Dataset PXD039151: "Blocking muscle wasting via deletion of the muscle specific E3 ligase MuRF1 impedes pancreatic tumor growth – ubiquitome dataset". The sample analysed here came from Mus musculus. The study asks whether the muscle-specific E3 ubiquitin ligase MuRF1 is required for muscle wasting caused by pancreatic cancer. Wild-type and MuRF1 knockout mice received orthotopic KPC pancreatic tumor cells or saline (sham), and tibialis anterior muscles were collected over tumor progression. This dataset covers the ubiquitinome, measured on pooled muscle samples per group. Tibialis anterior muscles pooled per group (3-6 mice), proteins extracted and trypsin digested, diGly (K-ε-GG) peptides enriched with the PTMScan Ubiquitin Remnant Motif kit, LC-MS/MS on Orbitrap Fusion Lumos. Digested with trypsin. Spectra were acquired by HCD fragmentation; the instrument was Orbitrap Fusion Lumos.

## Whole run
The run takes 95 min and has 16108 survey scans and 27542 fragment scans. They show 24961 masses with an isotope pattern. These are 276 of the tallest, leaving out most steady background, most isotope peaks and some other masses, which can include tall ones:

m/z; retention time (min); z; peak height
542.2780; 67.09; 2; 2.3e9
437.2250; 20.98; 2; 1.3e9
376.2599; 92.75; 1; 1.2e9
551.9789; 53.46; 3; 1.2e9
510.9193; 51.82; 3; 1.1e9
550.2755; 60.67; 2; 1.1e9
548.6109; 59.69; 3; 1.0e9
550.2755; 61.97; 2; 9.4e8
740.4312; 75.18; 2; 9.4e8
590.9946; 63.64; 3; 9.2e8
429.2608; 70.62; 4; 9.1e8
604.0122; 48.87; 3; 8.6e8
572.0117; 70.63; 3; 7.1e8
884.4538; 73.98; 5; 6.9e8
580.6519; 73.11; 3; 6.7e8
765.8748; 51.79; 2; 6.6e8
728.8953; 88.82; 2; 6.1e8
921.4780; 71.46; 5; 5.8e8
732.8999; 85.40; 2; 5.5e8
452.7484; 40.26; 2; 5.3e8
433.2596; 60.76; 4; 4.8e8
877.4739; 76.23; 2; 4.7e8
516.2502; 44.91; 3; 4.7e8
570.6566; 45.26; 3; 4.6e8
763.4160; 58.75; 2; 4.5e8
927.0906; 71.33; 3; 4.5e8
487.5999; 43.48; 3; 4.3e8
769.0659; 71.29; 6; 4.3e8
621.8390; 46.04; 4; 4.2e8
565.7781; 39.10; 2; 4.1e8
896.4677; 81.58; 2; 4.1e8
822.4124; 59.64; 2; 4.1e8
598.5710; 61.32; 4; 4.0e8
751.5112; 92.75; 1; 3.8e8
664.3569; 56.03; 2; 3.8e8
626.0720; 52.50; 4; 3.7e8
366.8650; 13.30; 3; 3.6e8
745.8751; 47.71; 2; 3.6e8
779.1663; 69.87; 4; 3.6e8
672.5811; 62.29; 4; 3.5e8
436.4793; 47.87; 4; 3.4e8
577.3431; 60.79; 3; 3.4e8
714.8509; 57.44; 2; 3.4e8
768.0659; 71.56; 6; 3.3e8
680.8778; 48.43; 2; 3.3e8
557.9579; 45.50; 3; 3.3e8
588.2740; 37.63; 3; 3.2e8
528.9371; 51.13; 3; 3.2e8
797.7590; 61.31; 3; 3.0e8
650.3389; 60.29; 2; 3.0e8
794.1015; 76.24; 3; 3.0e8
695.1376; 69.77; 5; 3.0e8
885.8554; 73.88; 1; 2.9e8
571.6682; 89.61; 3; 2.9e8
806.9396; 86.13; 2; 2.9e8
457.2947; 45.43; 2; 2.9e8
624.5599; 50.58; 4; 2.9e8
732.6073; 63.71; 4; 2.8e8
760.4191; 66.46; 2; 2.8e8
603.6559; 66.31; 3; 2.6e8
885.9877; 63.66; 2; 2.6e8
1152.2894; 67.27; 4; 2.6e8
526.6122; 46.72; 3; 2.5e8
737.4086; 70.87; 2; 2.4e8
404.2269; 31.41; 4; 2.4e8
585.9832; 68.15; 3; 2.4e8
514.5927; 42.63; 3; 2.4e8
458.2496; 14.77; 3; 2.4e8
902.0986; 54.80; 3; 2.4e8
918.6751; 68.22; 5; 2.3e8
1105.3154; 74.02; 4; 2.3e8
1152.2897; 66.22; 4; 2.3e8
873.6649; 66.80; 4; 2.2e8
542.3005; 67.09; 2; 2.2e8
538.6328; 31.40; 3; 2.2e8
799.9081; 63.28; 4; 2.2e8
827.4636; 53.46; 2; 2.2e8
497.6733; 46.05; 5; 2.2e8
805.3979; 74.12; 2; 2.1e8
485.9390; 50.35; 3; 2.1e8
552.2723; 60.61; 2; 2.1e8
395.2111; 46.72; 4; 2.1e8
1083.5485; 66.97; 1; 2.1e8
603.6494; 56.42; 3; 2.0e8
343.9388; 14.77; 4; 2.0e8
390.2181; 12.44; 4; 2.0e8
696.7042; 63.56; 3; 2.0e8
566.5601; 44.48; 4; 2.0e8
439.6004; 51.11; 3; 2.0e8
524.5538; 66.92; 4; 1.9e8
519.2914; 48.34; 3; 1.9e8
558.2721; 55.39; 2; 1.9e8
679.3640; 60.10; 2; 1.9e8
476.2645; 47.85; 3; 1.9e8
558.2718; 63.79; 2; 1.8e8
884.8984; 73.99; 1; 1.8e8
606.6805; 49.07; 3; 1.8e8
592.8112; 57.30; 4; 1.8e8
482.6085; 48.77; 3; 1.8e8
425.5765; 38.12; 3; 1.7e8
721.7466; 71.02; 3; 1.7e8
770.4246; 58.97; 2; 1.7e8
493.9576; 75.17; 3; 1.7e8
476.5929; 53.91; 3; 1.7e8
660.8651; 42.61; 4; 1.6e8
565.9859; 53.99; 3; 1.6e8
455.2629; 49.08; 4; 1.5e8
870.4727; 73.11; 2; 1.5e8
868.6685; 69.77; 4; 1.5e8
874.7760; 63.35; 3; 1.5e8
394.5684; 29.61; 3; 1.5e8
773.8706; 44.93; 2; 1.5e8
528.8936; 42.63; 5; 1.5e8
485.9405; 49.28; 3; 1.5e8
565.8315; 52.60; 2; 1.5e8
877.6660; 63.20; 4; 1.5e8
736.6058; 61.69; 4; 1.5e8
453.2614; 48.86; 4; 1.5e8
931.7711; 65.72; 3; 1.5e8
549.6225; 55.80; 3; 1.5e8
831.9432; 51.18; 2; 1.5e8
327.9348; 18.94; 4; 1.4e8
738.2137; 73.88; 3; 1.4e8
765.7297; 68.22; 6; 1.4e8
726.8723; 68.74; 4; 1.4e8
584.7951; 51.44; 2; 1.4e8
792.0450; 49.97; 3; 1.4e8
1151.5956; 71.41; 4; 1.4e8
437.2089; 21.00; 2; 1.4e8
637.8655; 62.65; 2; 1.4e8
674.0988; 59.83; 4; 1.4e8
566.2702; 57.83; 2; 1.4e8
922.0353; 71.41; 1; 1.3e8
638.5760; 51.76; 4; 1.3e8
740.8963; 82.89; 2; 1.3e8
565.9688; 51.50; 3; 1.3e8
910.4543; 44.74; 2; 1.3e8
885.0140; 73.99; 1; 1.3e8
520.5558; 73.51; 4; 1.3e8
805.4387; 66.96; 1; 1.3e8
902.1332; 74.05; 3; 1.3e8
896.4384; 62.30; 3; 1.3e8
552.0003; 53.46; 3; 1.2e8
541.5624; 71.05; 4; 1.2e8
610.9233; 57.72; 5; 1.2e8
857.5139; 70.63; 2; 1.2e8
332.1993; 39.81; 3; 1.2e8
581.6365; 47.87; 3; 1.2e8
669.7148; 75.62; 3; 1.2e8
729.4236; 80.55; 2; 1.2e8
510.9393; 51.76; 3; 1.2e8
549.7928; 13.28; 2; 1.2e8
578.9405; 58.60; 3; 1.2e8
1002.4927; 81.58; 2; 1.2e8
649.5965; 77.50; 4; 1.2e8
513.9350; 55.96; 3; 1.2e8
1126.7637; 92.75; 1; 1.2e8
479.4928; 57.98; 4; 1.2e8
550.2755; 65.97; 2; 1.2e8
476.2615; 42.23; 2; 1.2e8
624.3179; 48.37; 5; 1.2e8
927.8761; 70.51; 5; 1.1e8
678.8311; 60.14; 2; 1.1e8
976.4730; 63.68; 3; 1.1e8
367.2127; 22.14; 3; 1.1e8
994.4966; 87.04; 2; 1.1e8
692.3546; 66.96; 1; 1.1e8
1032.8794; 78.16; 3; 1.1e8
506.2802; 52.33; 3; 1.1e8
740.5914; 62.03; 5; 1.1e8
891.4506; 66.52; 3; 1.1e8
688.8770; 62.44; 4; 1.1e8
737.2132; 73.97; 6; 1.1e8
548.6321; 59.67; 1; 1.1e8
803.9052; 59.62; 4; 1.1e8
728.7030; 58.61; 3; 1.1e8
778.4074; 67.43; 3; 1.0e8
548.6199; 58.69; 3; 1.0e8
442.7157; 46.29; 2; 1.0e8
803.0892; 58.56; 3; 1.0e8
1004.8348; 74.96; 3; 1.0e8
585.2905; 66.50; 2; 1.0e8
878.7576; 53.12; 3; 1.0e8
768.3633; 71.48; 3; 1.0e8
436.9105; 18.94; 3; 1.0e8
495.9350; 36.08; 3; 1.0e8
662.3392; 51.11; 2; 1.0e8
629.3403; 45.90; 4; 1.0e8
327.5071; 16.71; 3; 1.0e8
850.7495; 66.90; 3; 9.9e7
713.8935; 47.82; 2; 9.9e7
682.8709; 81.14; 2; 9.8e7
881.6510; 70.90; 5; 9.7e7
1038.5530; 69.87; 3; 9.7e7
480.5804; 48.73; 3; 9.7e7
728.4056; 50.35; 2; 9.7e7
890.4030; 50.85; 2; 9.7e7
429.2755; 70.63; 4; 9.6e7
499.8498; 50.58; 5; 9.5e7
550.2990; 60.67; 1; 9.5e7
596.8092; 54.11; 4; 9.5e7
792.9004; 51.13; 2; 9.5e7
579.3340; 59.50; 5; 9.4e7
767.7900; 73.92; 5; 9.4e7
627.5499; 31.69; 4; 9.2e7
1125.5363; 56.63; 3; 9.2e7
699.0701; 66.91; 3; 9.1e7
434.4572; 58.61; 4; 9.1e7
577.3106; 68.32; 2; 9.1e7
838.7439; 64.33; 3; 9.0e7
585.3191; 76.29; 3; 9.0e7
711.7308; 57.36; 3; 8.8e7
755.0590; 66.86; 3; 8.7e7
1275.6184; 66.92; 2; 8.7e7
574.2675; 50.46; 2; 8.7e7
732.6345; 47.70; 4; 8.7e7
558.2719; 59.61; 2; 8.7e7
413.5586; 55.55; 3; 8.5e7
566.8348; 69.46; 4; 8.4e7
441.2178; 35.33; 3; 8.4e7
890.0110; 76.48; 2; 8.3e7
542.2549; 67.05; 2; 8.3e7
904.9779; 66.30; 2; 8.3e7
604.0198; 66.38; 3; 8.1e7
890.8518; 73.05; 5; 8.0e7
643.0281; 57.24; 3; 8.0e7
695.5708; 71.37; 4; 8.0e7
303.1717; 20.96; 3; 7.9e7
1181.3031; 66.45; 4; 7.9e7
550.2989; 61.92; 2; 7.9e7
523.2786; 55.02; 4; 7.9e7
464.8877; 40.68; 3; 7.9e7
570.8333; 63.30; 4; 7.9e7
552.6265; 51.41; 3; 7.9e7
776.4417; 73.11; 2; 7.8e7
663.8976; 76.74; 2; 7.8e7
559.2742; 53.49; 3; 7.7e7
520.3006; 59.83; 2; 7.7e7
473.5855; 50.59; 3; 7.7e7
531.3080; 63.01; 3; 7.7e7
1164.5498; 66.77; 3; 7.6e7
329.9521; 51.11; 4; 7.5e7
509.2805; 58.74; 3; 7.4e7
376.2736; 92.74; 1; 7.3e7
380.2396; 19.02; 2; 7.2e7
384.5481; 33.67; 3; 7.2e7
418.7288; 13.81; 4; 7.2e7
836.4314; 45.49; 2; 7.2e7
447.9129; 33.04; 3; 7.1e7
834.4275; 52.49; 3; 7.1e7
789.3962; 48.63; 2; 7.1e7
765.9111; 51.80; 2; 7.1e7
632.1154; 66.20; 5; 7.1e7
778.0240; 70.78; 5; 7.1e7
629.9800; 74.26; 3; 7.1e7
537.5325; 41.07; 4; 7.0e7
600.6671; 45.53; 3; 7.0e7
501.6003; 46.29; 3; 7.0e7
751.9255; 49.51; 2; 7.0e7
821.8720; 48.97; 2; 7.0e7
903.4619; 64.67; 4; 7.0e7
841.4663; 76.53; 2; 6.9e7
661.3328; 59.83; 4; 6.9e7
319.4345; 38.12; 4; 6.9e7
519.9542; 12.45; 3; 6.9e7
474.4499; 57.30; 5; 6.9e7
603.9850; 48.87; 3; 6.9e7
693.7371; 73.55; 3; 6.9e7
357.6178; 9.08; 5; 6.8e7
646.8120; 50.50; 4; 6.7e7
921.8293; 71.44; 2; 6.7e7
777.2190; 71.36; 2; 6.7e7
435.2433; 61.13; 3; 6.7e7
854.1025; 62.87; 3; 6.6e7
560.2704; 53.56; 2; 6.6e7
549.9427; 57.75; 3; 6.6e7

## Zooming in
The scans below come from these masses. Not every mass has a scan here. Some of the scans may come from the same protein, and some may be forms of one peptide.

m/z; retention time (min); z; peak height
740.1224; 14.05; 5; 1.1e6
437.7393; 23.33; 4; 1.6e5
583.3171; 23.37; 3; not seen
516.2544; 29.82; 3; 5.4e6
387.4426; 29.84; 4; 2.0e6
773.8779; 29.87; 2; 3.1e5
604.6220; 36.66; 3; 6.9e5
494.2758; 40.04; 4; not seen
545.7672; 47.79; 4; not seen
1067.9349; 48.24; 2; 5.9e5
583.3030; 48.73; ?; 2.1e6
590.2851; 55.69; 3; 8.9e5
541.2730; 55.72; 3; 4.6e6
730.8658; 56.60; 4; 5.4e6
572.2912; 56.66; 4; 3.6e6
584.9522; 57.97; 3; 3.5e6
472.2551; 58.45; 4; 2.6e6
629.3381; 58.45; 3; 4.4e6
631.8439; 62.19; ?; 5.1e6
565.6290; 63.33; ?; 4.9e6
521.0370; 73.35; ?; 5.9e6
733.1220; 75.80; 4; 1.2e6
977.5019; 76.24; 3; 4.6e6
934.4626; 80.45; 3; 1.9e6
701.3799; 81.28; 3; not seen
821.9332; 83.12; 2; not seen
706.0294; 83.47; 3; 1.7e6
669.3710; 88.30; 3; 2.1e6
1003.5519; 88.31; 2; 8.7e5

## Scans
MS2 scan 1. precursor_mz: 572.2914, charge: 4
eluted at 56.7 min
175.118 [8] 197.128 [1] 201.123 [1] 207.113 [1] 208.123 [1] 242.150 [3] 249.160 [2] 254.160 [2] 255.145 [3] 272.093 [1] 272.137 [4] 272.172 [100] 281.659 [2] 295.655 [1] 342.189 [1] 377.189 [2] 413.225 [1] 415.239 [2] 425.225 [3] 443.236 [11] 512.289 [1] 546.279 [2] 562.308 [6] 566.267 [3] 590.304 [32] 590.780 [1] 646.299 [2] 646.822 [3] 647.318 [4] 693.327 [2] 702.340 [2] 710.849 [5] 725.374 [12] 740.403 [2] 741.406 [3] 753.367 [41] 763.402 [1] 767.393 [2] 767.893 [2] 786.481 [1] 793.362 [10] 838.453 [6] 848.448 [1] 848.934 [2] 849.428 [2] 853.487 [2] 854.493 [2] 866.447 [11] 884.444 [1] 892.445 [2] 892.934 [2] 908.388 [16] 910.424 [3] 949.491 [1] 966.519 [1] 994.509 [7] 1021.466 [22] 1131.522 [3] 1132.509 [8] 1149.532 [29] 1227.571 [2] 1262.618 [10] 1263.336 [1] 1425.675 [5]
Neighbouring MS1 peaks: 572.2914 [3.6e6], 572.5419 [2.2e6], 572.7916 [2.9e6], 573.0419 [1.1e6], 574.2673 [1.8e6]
Best match: RGQTFYIQIDFNRPYDPR
Estimated confidence: confident
Explained peaks:
y1: 175.12
y2: 272.17
y5: 647.32
y10²⁺: 646.82
y11²⁺: 710.85
y12²⁺: 767.39
y13²⁺: 848.93
b3: 342.19
b4: 443.24
b5: 590.30
b5²⁺: 295.66
b6: 753.37
b6²⁺: 377.19
b7: 866.45
b8: 994.51
y2-H2O: 254.16
y2-NH3: 255.15
y11-NH3²⁺: 702.34
b4-H2O: 425.23
b7-H2O: 848.45
b7-NH3: 849.43
a4: 415.24
a5: 562.31
a6: 725.37
a7: 838.45
a8: 966.52
int. IQ: 242.15
y12²⁺ isotope: 767.89

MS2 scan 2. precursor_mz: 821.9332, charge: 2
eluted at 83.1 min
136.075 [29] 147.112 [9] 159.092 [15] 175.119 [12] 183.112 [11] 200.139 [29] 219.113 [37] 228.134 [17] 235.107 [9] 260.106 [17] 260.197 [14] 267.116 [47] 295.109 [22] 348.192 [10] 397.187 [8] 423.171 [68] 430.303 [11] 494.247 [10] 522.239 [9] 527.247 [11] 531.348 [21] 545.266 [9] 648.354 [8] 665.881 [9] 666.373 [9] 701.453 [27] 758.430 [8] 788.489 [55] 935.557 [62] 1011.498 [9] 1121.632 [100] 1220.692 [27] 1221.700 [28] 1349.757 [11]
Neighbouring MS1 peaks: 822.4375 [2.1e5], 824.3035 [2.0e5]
Best match: YMQVWFSGLTGLLK
Estimated confidence: confident
Explained peaks:
y1: 147.11
y2: 260.20
y4: 430.30
y5: 531.35
y7: 701.45
y8: 788.49
y9: 935.56
y10: 1121.63
y11: 1220.69
b2: 295.11
b3: 423.17
b4: 522.24
y12-H2O²⁺: 665.88
y12-NH3²⁺: 666.37
a2: 267.12
int. QV-CO: 200.14
int. QV: 228.13
int. FS: 235.11
int. MQ: 260.11
imm Y: 136.08
imm W: 159.09
y11 isotope: 1221.70

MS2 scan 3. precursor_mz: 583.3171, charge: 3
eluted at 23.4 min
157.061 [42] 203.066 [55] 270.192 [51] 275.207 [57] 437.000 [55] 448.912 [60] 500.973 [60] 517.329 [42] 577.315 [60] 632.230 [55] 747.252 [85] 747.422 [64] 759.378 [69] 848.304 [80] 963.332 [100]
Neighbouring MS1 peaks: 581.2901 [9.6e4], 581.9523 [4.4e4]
Best match: LRPNYDK(+114.04)TEIEKK
Estimated confidence: probable
Explained peaks:
y2: 275.21
y4: 517.33
y6: 747.42
b2: 270.19
b6: 759.38
parent-H2O³⁺: 577.32

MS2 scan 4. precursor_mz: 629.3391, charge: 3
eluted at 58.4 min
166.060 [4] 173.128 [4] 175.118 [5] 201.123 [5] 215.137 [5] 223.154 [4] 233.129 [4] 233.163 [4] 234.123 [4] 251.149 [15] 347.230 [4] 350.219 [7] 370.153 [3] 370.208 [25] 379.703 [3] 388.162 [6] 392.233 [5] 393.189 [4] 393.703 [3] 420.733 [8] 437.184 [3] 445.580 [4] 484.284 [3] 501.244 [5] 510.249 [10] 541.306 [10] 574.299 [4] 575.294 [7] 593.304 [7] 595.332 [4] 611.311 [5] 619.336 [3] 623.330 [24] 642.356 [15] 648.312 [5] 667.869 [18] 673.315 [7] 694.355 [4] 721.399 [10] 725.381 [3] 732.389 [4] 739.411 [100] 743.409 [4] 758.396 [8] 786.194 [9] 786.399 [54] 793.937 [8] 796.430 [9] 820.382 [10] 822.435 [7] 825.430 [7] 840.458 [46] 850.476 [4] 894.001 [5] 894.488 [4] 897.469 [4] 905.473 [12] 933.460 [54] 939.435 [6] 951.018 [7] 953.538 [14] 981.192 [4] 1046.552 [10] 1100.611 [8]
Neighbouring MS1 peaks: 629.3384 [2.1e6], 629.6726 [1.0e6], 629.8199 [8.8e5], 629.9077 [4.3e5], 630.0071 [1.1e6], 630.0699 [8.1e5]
Best match: IHVC(+57.02)LYFITPTGHSLK
Estimated confidence: confident
Explained peaks:
y3: 347.23
y4: 484.28
y5: 541.31
y6: 642.36
y7: 739.41
y7²⁺: 370.21
y8: 840.46
y8²⁺: 420.73
y9: 953.54
y10: 1100.61
b2: 251.15
b3: 350.22
b4: 510.25
b5: 623.33
b6: 786.40
b6²⁺: 393.70
b7: 933.46
b8: 1046.55
b9²⁺: 574.30
y7-H2O: 721.40
y8-H2O: 822.44
a2: 223.15
a6: 758.40
a7: 905.47
int. SL-CO: 173.13
int. SL: 201.12
int. IT: 215.14
int. PTGH: 393.19
int. C(+57.02)LY: 437.18
int. PTGHSL: 593.30

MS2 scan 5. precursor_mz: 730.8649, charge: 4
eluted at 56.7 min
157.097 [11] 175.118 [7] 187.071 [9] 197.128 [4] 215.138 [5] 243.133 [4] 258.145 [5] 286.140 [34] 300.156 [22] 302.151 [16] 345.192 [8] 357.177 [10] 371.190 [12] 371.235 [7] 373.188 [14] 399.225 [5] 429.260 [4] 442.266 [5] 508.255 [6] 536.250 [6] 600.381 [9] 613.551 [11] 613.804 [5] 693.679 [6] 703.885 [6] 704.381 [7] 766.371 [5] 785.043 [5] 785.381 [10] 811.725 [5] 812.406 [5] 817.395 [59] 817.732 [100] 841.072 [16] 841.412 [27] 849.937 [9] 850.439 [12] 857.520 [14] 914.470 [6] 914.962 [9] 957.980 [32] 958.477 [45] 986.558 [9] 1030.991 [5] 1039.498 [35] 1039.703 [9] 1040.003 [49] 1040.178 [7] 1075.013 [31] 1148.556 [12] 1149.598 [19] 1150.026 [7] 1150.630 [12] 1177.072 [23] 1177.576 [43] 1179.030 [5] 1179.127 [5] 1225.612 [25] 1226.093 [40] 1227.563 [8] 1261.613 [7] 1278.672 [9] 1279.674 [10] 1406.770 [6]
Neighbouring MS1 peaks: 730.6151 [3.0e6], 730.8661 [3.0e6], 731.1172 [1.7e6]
Best match: unknown
Several fragments fit a peptide of similar m/z: VGEIAPGFAYSEYEKEYEKEQALIR/4 at m/z 730.62, with b2 157.10, y1 175.12, b3 286.14, b4 399.23, y5 600.38, y7 857.52, y8 986.56, y10 1278.67, y11 1406.77

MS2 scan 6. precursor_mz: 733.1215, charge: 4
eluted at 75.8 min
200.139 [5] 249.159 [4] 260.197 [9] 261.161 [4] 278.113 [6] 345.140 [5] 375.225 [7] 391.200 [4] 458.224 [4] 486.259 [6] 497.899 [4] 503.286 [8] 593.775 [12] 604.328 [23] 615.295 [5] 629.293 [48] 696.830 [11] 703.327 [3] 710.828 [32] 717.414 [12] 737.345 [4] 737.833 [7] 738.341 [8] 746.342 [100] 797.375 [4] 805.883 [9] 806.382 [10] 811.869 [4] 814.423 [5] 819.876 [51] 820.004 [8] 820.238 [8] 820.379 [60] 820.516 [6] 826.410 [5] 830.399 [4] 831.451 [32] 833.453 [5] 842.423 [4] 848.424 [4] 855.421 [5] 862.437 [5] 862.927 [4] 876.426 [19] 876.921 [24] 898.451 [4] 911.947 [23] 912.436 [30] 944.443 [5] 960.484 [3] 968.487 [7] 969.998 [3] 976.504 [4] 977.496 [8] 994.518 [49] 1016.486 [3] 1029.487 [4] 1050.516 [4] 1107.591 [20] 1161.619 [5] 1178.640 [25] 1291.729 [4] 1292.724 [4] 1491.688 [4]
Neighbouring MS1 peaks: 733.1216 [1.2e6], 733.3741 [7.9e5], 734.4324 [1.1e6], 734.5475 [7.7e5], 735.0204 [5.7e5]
Best match: KGYGLC(+57.02)HGAAGNAYAFLALYNLTQDLK
Estimated confidence: confident
Explained peaks:
y2: 260.20
y3: 375.23
y4: 503.29
y5: 604.33
y6: 717.41
y7: 831.45
y8: 994.52
y9: 1107.59
y10: 1178.64
y11: 1291.73
b9: 944.44
b12²⁺: 593.78
b13²⁺: 629.29
b14²⁺: 710.83
b15: 1491.69
b15²⁺: 746.34
b15³⁺: 497.90
b16²⁺: 819.88
b17²⁺: 876.43
b18²⁺: 911.95
b19²⁺: 968.49
y4-NH3: 486.26
y7-NH3: 814.42
y8-H2O: 976.50
y8-NH3: 977.50
y10-NH3: 1161.62
b15-H2O²⁺: 737.35
b15-NH3²⁺: 737.83
int. FL: 261.16
int. YN: 278.11
int. TQD: 345.14
int. LYN: 391.20
int. LTQD: 458.22
b15-NH3²⁺ isotope: 738.34
b16²⁺ isotope: 820.38
b17²⁺ isotope: 876.92
y11 isotope: 1292.72

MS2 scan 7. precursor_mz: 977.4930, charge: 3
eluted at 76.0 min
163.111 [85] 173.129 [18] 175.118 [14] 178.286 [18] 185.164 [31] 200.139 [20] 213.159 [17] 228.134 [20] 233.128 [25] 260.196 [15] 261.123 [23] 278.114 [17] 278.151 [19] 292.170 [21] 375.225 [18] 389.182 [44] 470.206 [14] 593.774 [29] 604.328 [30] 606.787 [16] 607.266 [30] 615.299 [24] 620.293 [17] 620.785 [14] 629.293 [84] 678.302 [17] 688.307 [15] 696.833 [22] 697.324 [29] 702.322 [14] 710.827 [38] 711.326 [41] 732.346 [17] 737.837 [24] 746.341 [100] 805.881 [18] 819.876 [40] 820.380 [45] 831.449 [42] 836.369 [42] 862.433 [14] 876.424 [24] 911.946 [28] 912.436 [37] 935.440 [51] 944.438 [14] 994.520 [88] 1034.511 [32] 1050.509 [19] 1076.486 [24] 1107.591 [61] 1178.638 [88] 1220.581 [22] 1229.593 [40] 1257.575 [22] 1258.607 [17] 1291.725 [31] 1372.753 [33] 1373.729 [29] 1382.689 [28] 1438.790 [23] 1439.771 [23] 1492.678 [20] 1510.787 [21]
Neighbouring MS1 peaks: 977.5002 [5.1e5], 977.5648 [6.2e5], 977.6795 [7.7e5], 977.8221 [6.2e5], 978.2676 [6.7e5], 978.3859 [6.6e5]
Best match: KGYGLC(+57.02)HGAAGNAYAFLALYNLTQDLK at M+1
Estimated confidence: confident
Explained peaks:
y2: 260.20
y3: 375.23
y5: 604.33
y7: 831.45
y8: 994.52
y9: 1107.59
y10: 1178.64
y11: 1291.73
y12: 1438.79
b9: 944.44
b12²⁺: 593.77
b13: 1257.58
b13²⁺: 629.29
b14²⁺: 710.83
b15²⁺: 746.34
b16²⁺: 819.88
b17²⁺: 876.42
b18²⁺: 911.95
b4-NH3: 389.18
b13-H2O²⁺: 620.29
b13-NH3²⁺: 620.79
b15-NH3²⁺: 737.84
int. NL-CO: 200.14
int. NL: 228.13
int. YN: 278.11
b14²⁺ isotope: 711.33
b16²⁺ isotope: 820.38

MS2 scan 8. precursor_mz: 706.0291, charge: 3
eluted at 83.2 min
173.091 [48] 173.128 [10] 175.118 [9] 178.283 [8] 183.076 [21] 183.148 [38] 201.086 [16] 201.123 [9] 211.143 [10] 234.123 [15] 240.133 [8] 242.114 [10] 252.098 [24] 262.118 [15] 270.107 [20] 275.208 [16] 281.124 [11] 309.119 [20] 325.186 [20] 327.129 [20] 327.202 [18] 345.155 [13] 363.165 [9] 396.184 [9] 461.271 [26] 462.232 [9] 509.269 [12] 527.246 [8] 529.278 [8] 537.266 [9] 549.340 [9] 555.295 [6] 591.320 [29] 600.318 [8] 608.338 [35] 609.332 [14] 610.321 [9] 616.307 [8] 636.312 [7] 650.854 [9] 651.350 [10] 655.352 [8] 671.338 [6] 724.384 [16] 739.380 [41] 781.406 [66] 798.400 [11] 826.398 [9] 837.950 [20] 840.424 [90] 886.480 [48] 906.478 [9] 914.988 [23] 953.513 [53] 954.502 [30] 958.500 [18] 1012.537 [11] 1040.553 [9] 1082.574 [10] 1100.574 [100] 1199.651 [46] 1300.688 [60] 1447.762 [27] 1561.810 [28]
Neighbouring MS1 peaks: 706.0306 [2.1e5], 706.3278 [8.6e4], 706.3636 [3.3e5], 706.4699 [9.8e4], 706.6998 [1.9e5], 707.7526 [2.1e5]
Best match: MDGSLGLIEVVDVSTMHRR at M+1
Estimated confidence: unlikely
Explained peaks:
y1: 175.12
y7: 886.48
y9: 1100.57
y10: 1199.65
y10²⁺: 600.32
y16²⁺: 906.48
y10-H2O²⁺: 591.32

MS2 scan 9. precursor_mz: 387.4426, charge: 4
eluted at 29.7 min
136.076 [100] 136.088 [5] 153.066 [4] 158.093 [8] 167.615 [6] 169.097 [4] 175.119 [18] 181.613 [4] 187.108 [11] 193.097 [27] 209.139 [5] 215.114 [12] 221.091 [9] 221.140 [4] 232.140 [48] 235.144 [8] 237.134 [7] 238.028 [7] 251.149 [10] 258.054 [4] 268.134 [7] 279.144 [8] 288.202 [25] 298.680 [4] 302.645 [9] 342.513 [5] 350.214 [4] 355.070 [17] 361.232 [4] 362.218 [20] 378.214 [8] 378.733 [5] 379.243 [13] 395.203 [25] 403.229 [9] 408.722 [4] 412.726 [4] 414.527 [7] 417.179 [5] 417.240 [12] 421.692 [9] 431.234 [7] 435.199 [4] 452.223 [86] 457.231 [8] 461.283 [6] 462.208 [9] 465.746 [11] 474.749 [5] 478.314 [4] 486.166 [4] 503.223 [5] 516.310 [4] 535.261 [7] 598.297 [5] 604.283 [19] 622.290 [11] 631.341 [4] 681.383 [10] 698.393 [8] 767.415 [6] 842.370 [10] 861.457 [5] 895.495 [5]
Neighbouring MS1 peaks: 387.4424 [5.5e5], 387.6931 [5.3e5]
Best match: KIHVYGYSM(+15.99)GYGR
Estimated confidence: confident
Explained peaks:
y1: 175.12
y2: 232.14
y3: 395.20
y4: 452.22
b3: 379.24
b4: 478.31
b6: 698.39
b7: 861.46
b7²⁺: 431.23
b8²⁺: 474.75
y1-NH3: 158.09
y2-NH3: 215.11
y4-NH3: 435.20
y5-CH4SO: 535.26
y6-CH4SO: 622.29
b3-H2O: 361.23
b3-NH3: 362.22
b3-NH3²⁺: 181.61
b4-NH3: 461.28
b8-H2O²⁺: 465.75
int. YG-CO: 193.10
int. HV-CO: 209.14
int. YG: 221.09
int. HV: 237.13
int. IH: 251.15
imm Y: 136.08

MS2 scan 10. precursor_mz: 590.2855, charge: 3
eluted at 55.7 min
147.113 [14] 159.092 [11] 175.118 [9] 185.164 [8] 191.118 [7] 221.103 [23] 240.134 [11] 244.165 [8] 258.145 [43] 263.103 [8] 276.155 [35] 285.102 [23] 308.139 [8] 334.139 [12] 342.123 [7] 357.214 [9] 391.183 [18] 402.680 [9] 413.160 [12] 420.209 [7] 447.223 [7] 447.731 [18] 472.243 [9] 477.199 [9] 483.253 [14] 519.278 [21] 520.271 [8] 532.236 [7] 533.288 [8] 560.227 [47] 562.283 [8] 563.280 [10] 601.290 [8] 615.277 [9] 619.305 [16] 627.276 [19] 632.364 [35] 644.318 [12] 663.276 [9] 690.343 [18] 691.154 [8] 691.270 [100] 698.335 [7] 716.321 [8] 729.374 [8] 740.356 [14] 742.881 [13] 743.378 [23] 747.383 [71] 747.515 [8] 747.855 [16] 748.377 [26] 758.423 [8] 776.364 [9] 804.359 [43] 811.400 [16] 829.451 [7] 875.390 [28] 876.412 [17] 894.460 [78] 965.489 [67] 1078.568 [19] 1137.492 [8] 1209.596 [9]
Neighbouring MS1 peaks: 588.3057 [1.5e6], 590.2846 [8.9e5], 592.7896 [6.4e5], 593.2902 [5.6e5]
Best match: M(+15.99)HGAFMLAFDLKDEK
Estimated confidence: confident
Explained peaks:
y1: 147.11
y2: 276.16
y3: 391.18
y4: 519.28
y5: 632.36
y6: 747.38
y7: 894.46
y7²⁺: 447.73
y8: 965.49
y8²⁺: 483.25
y9: 1078.57
y13²⁺: 742.88
y14²⁺: 811.40
b2: 285.10
b3: 342.12
b4: 413.16
b5: 560.23
b6: 691.27
b7: 804.36
b7²⁺: 402.68
b8: 875.39
b10: 1137.49
y2-H2O: 258.15
y6-H2O: 729.37
b2-CH4SO: 221.10
b7-CH4SO: 740.36
a5: 532.24
a6: 663.28
a7: 776.36
int. FD: 263.10
int. AFD: 334.14
int. DLK: 357.21
int. LAFD: 447.22
int. DLKD: 472.24
y13²⁺ isotope: 743.38

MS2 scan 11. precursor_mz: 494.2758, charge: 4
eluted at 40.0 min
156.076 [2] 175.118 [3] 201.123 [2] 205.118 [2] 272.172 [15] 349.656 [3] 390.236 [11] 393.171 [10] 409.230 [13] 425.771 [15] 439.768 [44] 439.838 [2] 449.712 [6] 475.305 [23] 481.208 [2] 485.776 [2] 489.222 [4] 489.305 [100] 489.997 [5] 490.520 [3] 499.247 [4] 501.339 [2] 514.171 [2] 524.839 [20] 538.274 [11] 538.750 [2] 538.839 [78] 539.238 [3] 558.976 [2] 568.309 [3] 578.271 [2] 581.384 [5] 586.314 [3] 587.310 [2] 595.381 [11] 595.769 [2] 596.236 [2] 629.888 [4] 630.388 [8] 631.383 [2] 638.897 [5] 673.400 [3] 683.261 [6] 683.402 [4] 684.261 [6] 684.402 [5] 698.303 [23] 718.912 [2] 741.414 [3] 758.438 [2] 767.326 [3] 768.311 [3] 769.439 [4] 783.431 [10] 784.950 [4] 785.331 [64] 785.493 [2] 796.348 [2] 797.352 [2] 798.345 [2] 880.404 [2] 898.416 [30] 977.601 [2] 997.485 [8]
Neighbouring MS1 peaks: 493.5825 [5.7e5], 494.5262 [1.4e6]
Best match: RRPGVGVGVVVLSC(+57.02)EHPR
Estimated confidence: confident
Explained peaks:
y1: 175.12
y2: 272.17
y3: 409.23
y3²⁺: 205.12
y4: 538.27
y5: 698.30
y5²⁺: 349.66
y6: 785.33
y6²⁺: 393.17
y7: 898.42
y7²⁺: 449.71
y8: 997.49
y8²⁺: 499.25
b8²⁺: 390.24
b9²⁺: 439.77
b10: 977.60
b10²⁺: 489.31
b11²⁺: 538.84
b12²⁺: 595.38
b13²⁺: 638.90
b14²⁺: 718.91
b15²⁺: 783.43
b16³⁺: 568.31
y6-H2O: 767.33
y6-NH3: 768.31
y7-H2O: 880.40
b13-H2O²⁺: 629.89
b13-NH3²⁺: 630.39
int. LS: 201.12
int. SC(+57.02)EH: 514.17
Likely interfering peptide: C(+57.02)LKAPILSDSSC(+57.02)K/3 at m/z 493.58, with y4 481.21, y5 596.24, y6 683.26, y7 796.35

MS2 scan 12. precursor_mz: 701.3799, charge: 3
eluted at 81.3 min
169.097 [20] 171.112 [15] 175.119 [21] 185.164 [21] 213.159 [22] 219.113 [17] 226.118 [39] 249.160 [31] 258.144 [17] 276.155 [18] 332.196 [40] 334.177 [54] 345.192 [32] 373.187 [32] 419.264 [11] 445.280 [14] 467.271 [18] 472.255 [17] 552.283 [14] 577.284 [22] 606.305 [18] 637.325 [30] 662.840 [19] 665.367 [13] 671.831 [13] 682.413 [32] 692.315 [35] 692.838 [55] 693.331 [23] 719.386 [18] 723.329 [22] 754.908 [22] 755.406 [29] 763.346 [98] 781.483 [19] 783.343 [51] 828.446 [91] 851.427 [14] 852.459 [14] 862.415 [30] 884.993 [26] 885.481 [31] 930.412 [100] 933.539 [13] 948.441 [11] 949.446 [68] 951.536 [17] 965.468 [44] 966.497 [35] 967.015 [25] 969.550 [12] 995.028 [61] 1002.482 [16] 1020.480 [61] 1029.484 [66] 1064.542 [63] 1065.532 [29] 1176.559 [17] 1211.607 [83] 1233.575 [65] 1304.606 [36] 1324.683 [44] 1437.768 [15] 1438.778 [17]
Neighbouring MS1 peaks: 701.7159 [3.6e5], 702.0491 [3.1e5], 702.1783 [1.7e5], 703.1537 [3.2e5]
Best match: IGYIFALLFVNKNFGEEK
Estimated confidence: confident
Explained peaks:
y2: 276.16
y6: 723.33
y7: 851.43
y8: 965.47
y9: 1064.54
y10: 1211.61
y10²⁺: 606.31
y11: 1324.68
y11²⁺: 662.84
y12: 1437.77
y12²⁺: 719.39
y13²⁺: 754.91
y14²⁺: 828.45
y15²⁺: 884.99
y17²⁺: 995.03
b2: 171.11
b3: 334.18
b6: 665.37
y2-H2O: 258.14
y8-NH3: 948.44
int. IFA: 332.20
int. IFAL: 445.28
y13²⁺ isotope: 755.41
y12 isotope: 1438.78

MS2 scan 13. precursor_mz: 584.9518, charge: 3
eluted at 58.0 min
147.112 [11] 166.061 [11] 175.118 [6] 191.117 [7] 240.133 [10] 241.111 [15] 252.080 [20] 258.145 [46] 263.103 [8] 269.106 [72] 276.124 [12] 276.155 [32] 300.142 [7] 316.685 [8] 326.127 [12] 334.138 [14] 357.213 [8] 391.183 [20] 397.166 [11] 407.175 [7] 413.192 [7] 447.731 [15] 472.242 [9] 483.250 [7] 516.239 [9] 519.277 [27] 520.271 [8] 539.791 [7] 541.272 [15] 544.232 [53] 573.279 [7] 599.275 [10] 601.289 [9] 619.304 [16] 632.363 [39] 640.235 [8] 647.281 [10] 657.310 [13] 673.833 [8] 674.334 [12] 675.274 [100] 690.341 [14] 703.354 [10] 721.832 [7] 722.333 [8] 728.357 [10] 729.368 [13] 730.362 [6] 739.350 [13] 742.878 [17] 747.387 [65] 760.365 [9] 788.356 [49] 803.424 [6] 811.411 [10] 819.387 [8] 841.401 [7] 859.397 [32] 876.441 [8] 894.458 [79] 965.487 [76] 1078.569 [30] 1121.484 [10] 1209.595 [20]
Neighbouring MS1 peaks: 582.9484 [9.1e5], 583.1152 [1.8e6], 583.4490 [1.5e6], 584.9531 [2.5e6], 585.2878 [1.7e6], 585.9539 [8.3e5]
Relative to scan 10, the neutral mass is about 16.00 Da lighter. Recurring here: that scan's y6, y7, y7²⁺, y8, y8²⁺, y9, y13²⁺ and y14²⁺. Shifted by that mass: that scan's b2 to 269.11, b3 to 326.13, b4 to 397.17, b5 to 544.23, b6 to 675.27.
Best match: MHGAFMLAFDLKDEK
Estimated confidence: confident
Explained peaks:
y1: 147.11
y2: 276.16
y3: 391.18
y4: 519.28
y5: 632.36
y5²⁺: 316.69
y6: 747.39
y7: 894.46
y7²⁺: 447.73
y8: 965.49
y8²⁺: 483.25
y9: 1078.57
y9²⁺: 539.79
y13²⁺: 742.88
y14²⁺: 811.41
y14³⁺: 541.27
b2: 269.11
b3: 326.13
b4: 397.17
b5: 544.23
b6: 675.27
b7: 788.36
b8: 859.40
b10: 1121.48
b13²⁺: 739.35
y2-H2O: 258.15
y6-H2O: 729.37
y6-NH3: 730.36
y7-H2O: 876.44
a2: 241.11
a5: 516.24
a6: 647.28
a7: 760.37
int. FD: 263.10
int. AFD: 334.14
int. DLK: 357.21
int. GAFM: 407.18
int. HGAF: 413.19
int. DLKD: 472.24

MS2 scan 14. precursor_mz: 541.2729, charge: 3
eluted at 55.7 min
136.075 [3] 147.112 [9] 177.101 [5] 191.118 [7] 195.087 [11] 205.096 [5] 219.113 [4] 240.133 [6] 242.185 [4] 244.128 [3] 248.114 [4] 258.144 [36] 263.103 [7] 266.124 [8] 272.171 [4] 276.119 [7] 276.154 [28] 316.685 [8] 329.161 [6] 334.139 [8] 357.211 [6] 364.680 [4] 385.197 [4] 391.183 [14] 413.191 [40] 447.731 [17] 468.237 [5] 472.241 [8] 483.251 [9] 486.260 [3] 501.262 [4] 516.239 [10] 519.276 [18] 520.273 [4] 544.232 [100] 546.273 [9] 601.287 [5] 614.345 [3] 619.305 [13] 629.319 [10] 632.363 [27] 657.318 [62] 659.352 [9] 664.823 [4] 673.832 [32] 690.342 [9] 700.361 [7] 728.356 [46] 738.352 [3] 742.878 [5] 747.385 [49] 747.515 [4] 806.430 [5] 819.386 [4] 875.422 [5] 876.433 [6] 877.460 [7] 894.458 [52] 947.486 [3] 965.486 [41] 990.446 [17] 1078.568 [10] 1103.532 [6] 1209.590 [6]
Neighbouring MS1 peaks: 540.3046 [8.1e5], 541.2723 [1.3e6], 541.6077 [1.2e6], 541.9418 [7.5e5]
Relative to scan 13, this peptide measures about 131.04 Da lighter. Shared peaks include scan 13's y5²⁺, y6, y7, y7²⁺, y8, y8²⁺, y9 and y13²⁺. Moved by the same mass: that scan's b3 to 195.09 (b2 here), b4 to 266.12 (b3 here), b5 to 413.19 (b4 here), b6 to 544.23 (b5 here), b7 to 657.32 (b6 here).
Best match: HGAFMLAFDLKDEK
Estimated confidence: confident
Explained peaks:
y1: 147.11
y2: 276.15
y3: 391.18
y4: 519.28
y5: 632.36
y5²⁺: 316.69
y6: 747.39
y7: 894.46
y7²⁺: 447.73
y8: 965.49
y8²⁺: 483.25
y9: 1078.57
y13²⁺: 742.88
b2: 195.09
b3: 266.12
b4: 413.19
b5: 544.23
b6: 657.32
b6²⁺: 329.16
b7: 728.36
b7²⁺: 364.68
b8: 875.42
b9: 990.45
b10: 1103.53
b12²⁺: 673.83
b13²⁺: 738.35
y2-H2O: 258.14
y4-H2O: 501.26
y5-H2O: 614.35
y7-H2O: 876.43
y8-H2O: 947.49
b3-H2O: 248.11
b12-H2O²⁺: 664.82
a4: 385.20
a5: 516.24
a6: 629.32
a7: 700.36
int. AF-CO: 191.12
int. AF: 219.11
int. LK: 242.19
int. KD: 244.13
int. FD: 263.10
int. AFD: 334.14
int. DLK: 357.21
int. DLKD: 472.24

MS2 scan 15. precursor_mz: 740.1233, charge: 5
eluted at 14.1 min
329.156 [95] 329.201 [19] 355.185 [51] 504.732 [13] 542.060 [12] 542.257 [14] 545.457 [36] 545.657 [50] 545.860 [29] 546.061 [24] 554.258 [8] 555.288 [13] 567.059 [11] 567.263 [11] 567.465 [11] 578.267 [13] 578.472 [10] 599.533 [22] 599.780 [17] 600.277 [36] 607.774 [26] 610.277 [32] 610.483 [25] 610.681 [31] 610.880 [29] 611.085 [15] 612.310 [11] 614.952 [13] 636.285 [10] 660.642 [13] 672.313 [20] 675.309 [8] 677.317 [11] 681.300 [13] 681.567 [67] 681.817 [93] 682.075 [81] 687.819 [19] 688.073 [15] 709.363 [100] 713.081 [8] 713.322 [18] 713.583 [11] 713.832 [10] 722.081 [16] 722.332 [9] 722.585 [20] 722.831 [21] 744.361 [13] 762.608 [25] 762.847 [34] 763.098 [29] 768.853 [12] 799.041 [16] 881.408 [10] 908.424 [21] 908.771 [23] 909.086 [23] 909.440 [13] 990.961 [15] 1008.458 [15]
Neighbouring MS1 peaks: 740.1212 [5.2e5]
Best match: not identified

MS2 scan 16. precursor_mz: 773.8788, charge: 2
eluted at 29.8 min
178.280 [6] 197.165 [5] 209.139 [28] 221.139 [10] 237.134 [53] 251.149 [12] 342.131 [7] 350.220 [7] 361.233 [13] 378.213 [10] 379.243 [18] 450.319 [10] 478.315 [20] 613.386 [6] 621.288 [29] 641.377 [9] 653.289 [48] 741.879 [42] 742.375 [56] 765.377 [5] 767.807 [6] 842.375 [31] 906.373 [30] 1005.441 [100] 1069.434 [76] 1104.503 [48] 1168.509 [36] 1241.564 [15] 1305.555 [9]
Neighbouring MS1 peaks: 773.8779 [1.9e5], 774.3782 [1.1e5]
Best match: KIHVYGYSM(+15.99)GYGR
Estimated confidence: probable
Explained peaks:
y8: 906.37
y9: 1069.43
y10: 1168.51
y11: 1305.56
y11²⁺: 653.29
b3: 379.24
b4: 478.32
b5: 641.38
y8-CH4SO: 842.38
y9-CH4SO: 1005.44
y10-CH4SO: 1104.50
y11-CH4SO: 1241.56
y11-CH4SO²⁺: 621.29
b3-H2O: 361.23
a4: 450.32
parent-CH4SO²⁺: 741.88
parent-NH3²⁺: 765.38
int. IHV: 350.22
parent-CH4SO²⁺ isotope: 742.38

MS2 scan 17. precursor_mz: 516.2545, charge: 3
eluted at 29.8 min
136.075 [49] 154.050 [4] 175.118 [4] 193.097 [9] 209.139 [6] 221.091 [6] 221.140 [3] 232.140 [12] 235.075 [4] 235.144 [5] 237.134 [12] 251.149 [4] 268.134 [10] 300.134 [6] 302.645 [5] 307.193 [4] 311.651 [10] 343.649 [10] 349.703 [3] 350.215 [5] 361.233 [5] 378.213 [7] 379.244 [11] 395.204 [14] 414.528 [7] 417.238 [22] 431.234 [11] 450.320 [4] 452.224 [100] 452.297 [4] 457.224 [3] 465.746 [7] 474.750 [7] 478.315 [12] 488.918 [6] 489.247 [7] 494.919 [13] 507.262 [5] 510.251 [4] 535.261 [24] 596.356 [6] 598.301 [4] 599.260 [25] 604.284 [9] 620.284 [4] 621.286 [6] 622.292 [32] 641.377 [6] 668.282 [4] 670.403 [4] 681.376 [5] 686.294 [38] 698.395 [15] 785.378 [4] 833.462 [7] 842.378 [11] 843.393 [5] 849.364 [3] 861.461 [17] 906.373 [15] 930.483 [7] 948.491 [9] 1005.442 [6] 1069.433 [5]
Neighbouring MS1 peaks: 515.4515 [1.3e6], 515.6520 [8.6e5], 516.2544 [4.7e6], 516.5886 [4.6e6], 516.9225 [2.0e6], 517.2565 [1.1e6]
Same neutral mass as scan 9, in a different charge state and at about the same time. The peaks in common include scan 9's b6, b7, b7²⁺, b8²⁺, y1, y2, y3 and y4.
Best match: KIHVYGYSM(+15.99)GYGR
Estimated confidence: confident
Explained peaks:
y1: 175.12
y2: 232.14
y3: 395.20
y4: 452.22
y5: 599.26
y5²⁺: 300.13
y6: 686.29
y6²⁺: 343.65
y7: 849.36
y8: 906.37
y9: 1069.43
b3: 379.24
b4: 478.32
b5: 641.38
b6: 698.40
b6²⁺: 349.70
b7: 861.46
b7²⁺: 431.23
b8: 948.49
b8²⁺: 474.75
y5-CH4SO: 535.26
y5-CH4SO²⁺: 268.13
y6-CH4SO: 622.29
y6-H2O: 668.28
y6-CH4SO²⁺: 311.65
y8-CH4SO: 842.38
y9-CH4SO: 1005.44
b3-H2O: 361.23
b6-NH3: 681.38
b8-H2O: 930.48
b8-H2O²⁺: 465.75
a4: 450.32
a6: 670.40
a7: 833.46
parent-CH4SO³⁺: 494.92
parent-H2O³⁺: 510.25
int. YG-CO: 193.10
int. HV-CO: 209.14
int. YG: 221.09
int. SM(+15.99): 235.08
int. HV: 237.13
int. IH: 251.15
int. IHV: 350.22
imm Y: 136.08

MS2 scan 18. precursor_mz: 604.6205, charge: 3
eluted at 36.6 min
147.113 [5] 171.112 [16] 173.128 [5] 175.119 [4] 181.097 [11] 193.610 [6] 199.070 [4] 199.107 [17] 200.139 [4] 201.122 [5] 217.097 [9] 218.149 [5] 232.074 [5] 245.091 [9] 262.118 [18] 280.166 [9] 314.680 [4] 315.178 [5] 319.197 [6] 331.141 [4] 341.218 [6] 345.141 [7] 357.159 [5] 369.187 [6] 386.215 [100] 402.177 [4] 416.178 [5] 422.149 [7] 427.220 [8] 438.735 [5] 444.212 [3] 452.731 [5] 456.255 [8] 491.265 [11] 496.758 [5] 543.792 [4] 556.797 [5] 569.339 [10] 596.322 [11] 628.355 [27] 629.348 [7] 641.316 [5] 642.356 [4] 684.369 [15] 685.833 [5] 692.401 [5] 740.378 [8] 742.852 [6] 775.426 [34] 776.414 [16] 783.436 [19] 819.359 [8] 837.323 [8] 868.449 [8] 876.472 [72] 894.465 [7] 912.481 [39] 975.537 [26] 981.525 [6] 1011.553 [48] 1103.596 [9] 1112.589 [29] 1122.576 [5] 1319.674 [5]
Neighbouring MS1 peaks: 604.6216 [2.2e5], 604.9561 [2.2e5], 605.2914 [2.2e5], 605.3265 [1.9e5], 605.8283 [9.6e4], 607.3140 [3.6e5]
Best match: FNC(+57.02)ASEQVTFK(+114.04)PGGR
Estimated confidence: confident
Explained peaks:
y1: 175.12
y4: 386.22
y4²⁺: 193.61
y5: 628.36
y5²⁺: 314.68
y6: 775.43
y7: 876.47
y7²⁺: 438.74
y8: 975.54
y9: 1103.60
y11: 1319.67
b2: 262.12
b3: 422.15
b7: 837.32
b14²⁺: 819.36
y4-NH3: 369.19
y9-NH3²⁺: 543.79
b2-NH3: 245.09
int. VT-CO: 173.13
int. VT: 201.12
int. C(+57.02)A: 232.07
int. SEQ: 345.14
int. ASEQ: 416.18
int. SEQV: 444.21
int. TFK(+114.04): 491.27

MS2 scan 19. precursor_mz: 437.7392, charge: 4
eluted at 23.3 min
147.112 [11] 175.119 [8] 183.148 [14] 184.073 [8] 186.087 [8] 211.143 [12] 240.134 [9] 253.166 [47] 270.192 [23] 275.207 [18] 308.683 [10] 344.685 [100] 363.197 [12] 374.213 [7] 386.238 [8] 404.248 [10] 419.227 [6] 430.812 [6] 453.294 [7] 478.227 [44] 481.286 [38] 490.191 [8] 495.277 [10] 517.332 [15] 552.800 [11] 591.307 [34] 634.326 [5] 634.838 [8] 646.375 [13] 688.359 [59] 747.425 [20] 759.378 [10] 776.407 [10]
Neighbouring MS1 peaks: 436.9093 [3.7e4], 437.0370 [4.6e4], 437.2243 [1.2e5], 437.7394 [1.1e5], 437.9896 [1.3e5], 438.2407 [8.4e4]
Same neutral mass as scan 3, at another charge and at about the same time. Recurring here: that scan's b2, b6, y2, y4 and y6.
Best match: LRPNYDK(+114.04)TEIEKK
Estimated confidence: confident
Explained peaks:
y1: 147.11
y2: 275.21
y3: 404.25
y4: 517.33
y5: 646.38
y6: 747.43
y6²⁺: 374.21
y7²⁺: 495.28
y8²⁺: 552.80
y9²⁺: 634.33
b2: 270.19
b4: 481.29
b6: 759.38
y3-H2O: 386.24
b2-NH3: 253.17
b3-H2O²⁺: 175.12
a4: 453.29
int. PNYD: 490.19

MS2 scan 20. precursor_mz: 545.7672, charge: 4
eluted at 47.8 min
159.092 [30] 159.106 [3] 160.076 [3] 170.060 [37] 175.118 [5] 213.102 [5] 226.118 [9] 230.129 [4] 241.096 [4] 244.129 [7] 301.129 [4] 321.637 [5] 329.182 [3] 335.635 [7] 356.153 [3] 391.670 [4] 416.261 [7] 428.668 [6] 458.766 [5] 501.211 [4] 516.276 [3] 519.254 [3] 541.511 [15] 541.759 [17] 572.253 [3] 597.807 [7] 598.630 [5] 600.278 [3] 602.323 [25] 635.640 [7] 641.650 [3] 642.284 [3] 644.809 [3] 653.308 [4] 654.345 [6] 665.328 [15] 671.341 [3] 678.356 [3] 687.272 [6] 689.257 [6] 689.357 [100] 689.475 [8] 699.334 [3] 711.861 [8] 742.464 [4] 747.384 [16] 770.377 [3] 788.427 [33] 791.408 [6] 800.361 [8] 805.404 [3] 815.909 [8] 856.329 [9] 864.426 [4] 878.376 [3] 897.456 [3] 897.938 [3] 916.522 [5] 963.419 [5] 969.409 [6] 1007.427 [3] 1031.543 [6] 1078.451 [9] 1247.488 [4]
Best match: WAEYHADIYDKVSGELQR
Estimated confidence: confident
Explained peaks:
y1: 175.12
y3: 416.26
y5: 602.32
y6: 689.36
y7: 788.43
y8: 916.52
y8²⁺: 458.77
y9: 1031.54
y9²⁺: 516.28
y10²⁺: 597.81
y11²⁺: 654.35
y12²⁺: 711.86
y13²⁺: 747.38
y14²⁺: 815.91
y15²⁺: 897.46
y15³⁺: 598.63
y16³⁺: 641.65
y17³⁺: 665.33
y6-H2O: 671.34
a2: 230.13
parent-NH3⁴⁺: 541.51
int. DK: 244.13
int. YH: 301.13
int. AEYH: 501.21
imm W: 159.09
parent-NH3⁴⁺ isotope: 541.76

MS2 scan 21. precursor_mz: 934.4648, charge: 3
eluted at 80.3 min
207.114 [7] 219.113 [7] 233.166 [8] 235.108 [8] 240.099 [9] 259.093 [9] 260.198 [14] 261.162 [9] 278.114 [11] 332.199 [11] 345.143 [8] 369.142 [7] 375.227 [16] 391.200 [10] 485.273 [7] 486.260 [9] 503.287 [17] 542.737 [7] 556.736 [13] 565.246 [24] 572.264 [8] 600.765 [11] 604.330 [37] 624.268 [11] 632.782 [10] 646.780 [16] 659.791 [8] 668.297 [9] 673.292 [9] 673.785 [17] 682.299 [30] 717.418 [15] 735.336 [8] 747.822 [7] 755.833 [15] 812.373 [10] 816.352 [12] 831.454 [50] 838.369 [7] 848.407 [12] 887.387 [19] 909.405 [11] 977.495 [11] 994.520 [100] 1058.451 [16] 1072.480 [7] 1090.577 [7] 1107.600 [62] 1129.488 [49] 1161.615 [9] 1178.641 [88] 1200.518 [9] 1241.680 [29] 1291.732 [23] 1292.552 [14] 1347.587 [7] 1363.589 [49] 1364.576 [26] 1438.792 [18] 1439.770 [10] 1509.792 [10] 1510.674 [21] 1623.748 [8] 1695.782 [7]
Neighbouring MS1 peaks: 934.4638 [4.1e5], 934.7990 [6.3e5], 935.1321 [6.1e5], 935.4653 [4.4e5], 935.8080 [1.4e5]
Against scan 6, this peptide measures about 128.08 Da lighter. The peaks in common include scan 6's y4, y5, y6, y7, y8, y9, y10 and y11. Shifted by that mass, divided by the ion's charge: scan 6's b9 to 816.35 (b8 here), b13²⁺ to 565.25 (b12²⁺ here), b14²⁺ to 646.78 (b13²⁺ here), b15 to 1363.59 (b14 here), b15²⁺ to 682.30 (b14²⁺ here).
Best match: GYGLC(+57.02)HGAAGNAYAFLALYNLTQDLK
Estimated confidence: confident
Explained peaks:
y2: 260.20
y3: 375.23
y4: 503.29
y5: 604.33
y6: 717.42
y7: 831.45
y8: 994.52
y9: 1107.60
y10: 1178.64
y11: 1291.73
y12: 1438.79
b3: 278.11
b4: 391.20
b8: 816.35
b9: 887.39
b11: 1058.45
b12: 1129.49
b12²⁺: 565.25
b13: 1292.55
b13²⁺: 646.78
b14: 1363.59
b14²⁺: 682.30
b15: 1510.67
b15²⁺: 755.83
b16: 1623.75
b16²⁺: 812.37
y4-H2O: 485.27
y4-NH3: 486.26
y8-NH3: 977.50
y9-NH3: 1090.58
y10-NH3: 1161.62
b12-NH3²⁺: 556.74
b14-H2O²⁺: 673.29
b14-NH3²⁺: 673.79
int. AY-CO: 207.11
int. AF: 219.11
int. FL-CO: 233.17
int. AY: 235.11
int. FL: 261.16
int. AFL: 332.20
int. TQD: 345.14

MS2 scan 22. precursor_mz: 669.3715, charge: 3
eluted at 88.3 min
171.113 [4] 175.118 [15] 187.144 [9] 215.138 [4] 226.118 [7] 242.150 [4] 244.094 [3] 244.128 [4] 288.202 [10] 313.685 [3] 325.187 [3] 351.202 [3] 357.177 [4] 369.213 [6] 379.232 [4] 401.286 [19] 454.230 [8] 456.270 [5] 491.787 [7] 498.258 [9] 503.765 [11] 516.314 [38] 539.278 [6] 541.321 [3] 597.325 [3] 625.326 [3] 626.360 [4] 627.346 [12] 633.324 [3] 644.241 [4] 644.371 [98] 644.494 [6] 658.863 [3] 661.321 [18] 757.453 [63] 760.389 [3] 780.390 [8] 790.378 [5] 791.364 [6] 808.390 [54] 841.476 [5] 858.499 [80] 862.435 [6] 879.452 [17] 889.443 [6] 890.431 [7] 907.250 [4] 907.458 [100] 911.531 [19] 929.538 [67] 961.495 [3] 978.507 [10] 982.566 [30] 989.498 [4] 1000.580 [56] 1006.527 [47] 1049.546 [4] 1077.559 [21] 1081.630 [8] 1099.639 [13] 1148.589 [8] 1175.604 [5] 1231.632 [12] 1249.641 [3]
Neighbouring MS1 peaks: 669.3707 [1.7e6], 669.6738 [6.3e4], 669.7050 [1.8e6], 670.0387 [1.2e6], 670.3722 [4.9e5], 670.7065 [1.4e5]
Best match: DKFARLSQMATILNLER
Estimated confidence: probable
Explained peaks:
y1: 175.12
y5: 644.37
y6: 757.45
y6²⁺: 379.23
y7: 858.50
y8: 929.54
b2: 244.13
b9: 1077.56
b9²⁺: 539.28
b10: 1148.59
b11: 1249.64
b11²⁺: 625.33
y5-H2O: 626.36
y5-NH3: 627.35
y5-H2O²⁺: 313.69
y7-NH3: 841.48
y8-H2O: 911.53
y8-H2O²⁺: 456.27
b2-H2O: 226.12
b11-H2O: 1231.63
int. TI-CO: 187.14
int. TI: 215.14
int. NLE: 357.18

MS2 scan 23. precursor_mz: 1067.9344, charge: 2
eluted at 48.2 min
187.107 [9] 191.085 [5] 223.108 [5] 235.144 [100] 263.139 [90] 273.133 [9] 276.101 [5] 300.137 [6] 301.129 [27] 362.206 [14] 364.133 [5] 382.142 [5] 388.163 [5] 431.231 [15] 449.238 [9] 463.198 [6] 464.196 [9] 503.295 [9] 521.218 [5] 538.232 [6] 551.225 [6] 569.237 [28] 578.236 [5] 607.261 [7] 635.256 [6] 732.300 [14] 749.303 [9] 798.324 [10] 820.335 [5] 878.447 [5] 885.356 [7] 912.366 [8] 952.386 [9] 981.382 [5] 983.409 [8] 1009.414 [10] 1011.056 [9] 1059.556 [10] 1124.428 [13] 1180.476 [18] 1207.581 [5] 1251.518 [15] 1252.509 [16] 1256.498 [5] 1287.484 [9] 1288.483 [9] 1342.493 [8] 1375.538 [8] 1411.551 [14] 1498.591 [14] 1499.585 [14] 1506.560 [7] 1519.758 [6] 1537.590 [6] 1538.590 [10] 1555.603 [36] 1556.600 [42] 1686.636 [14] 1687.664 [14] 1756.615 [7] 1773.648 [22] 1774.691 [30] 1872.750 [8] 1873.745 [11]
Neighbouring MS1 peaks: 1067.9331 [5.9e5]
Best match: YVVSMGSC(+57.02)ANGGGYYHYSY
Estimated confidence: confident
Explained peaks:
y4: 569.24
y5: 732.30
y7: 952.39
y8: 1009.41
y10: 1180.48
y11: 1251.52
y12: 1411.55
y13: 1498.59
y14: 1555.60
y15: 1686.64
y16: 1773.65
y17: 1872.75
b2: 263.14
b3: 362.21
b4: 449.24
y4-H2O: 551.23
y14-H2O: 1537.59
y14-NH3: 1538.59
y16-NH3: 1756.62
b4-H2O: 431.23
a2: 235.14
int. VS: 187.11
int. YH-CO: 273.13
int. SMG: 276.10
int. YH: 301.13
int. HYS: 388.16
int. YYH: 464.20
int. GYYH: 521.22
y13 isotope: 1499.59
y14 isotope: 1556.60
y17 isotope: 1873.75

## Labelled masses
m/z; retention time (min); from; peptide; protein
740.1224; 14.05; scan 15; no label; -
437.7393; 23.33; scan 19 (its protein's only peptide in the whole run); LRPNYDK(+114.04)TEIEKK; Herc1 (rests on one peptide)
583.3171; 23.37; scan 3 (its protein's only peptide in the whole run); LRPNYDK(+114.04)TEIEKK; Herc1 (rests on one peptide)
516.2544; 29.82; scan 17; KIHVYGYSM(+15.99)GYGR; Phpt1
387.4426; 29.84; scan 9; KIHVYGYSM(+15.99)GYGR; Phpt1
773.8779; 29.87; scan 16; KIHVYGYSM(+15.99)GYGR; Phpt1
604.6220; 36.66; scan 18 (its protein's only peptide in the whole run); FNC(+57.02)ASEQVTFK(+114.04)PGGR; Wnk1 (rests on one peptide)
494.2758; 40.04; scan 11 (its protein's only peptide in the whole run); RRPGVGVGVVVLSC(+57.02)EHPR; Nudt15 (rests on one peptide)
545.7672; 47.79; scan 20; WAEYHADIYDKVSGELQR; Phpt1
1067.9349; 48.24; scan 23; YVVSMGSC(+57.02)ANGGGYYHYSY; Ndufs7
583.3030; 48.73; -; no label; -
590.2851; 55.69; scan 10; M(+15.99)HGAFMLAFDLKDEK; Orm2
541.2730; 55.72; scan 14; HGAFMLAFDLKDEK; Orm2 (or a close relative)
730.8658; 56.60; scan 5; no label; -
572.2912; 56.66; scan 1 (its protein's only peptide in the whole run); RGQTFYIQIDFNRPYDPR; F13a1 (rests on one peptide)
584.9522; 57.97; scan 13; MHGAFMLAFDLKDEK; Orm2
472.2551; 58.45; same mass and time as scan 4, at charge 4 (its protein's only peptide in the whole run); IHVC(+57.02)LYFITPTGHSLK; Septin8 (or a close relative) (rests on one peptide)
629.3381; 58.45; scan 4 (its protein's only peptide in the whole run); IHVC(+57.02)LYFITPTGHSLK; Septin8 (or a close relative) (rests on one peptide)
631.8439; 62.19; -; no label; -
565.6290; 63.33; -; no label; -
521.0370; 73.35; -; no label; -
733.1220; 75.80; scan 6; KGYGLC(+57.02)HGAAGNAYAFLALYNLTQDLK; Lancl1
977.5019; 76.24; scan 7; KGYGLC(+57.02)HGAAGNAYAFLALYNLTQDLK at M+1; Lancl1
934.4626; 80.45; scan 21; GYGLC(+57.02)HGAAGNAYAFLALYNLTQDLK; Lancl1
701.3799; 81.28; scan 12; IGYIFALLFVNKNFGEEK; Lancl1
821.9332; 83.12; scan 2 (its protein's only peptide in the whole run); YMQVWFSGLTGLLK; Man2a2 (rests on one peptide)
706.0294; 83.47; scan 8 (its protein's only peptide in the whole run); MDGSLGLIEVVDVSTMHRR at M+1 (only a guess); Herc1, if the peptide is right (rests on one peptide)
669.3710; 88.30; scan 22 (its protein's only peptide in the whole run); DKFARLSQMATILNLER; Cog4 (rests on one peptide)
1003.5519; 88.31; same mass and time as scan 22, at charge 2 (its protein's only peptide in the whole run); DKFARLSQMATILNLER; Cog4 (rests on one peptide)

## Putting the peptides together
- Scans 6, 7, 12 and 21: 3 peptides of Glutathione S-transferase LANCL1 (Lancl1, O89112). These scans cover residues 156-173 and 317-343 of its 399 residues.
- Scans 9, 16, 17 and 20: 2 peptides of 14 kDa phosphohistidine phosphatase (Phpt1, Q9DAK9). These scans cover residues 48-65 and 86-98 of its 124 residues.
- Scans 10, 13 and 14: 2 peptides of Alpha-1-acid glycoprotein 2 (Orm2, P07361). These scans cover residues 125-139 of its 207 residues. 1 of the peptides could also come from a close relative.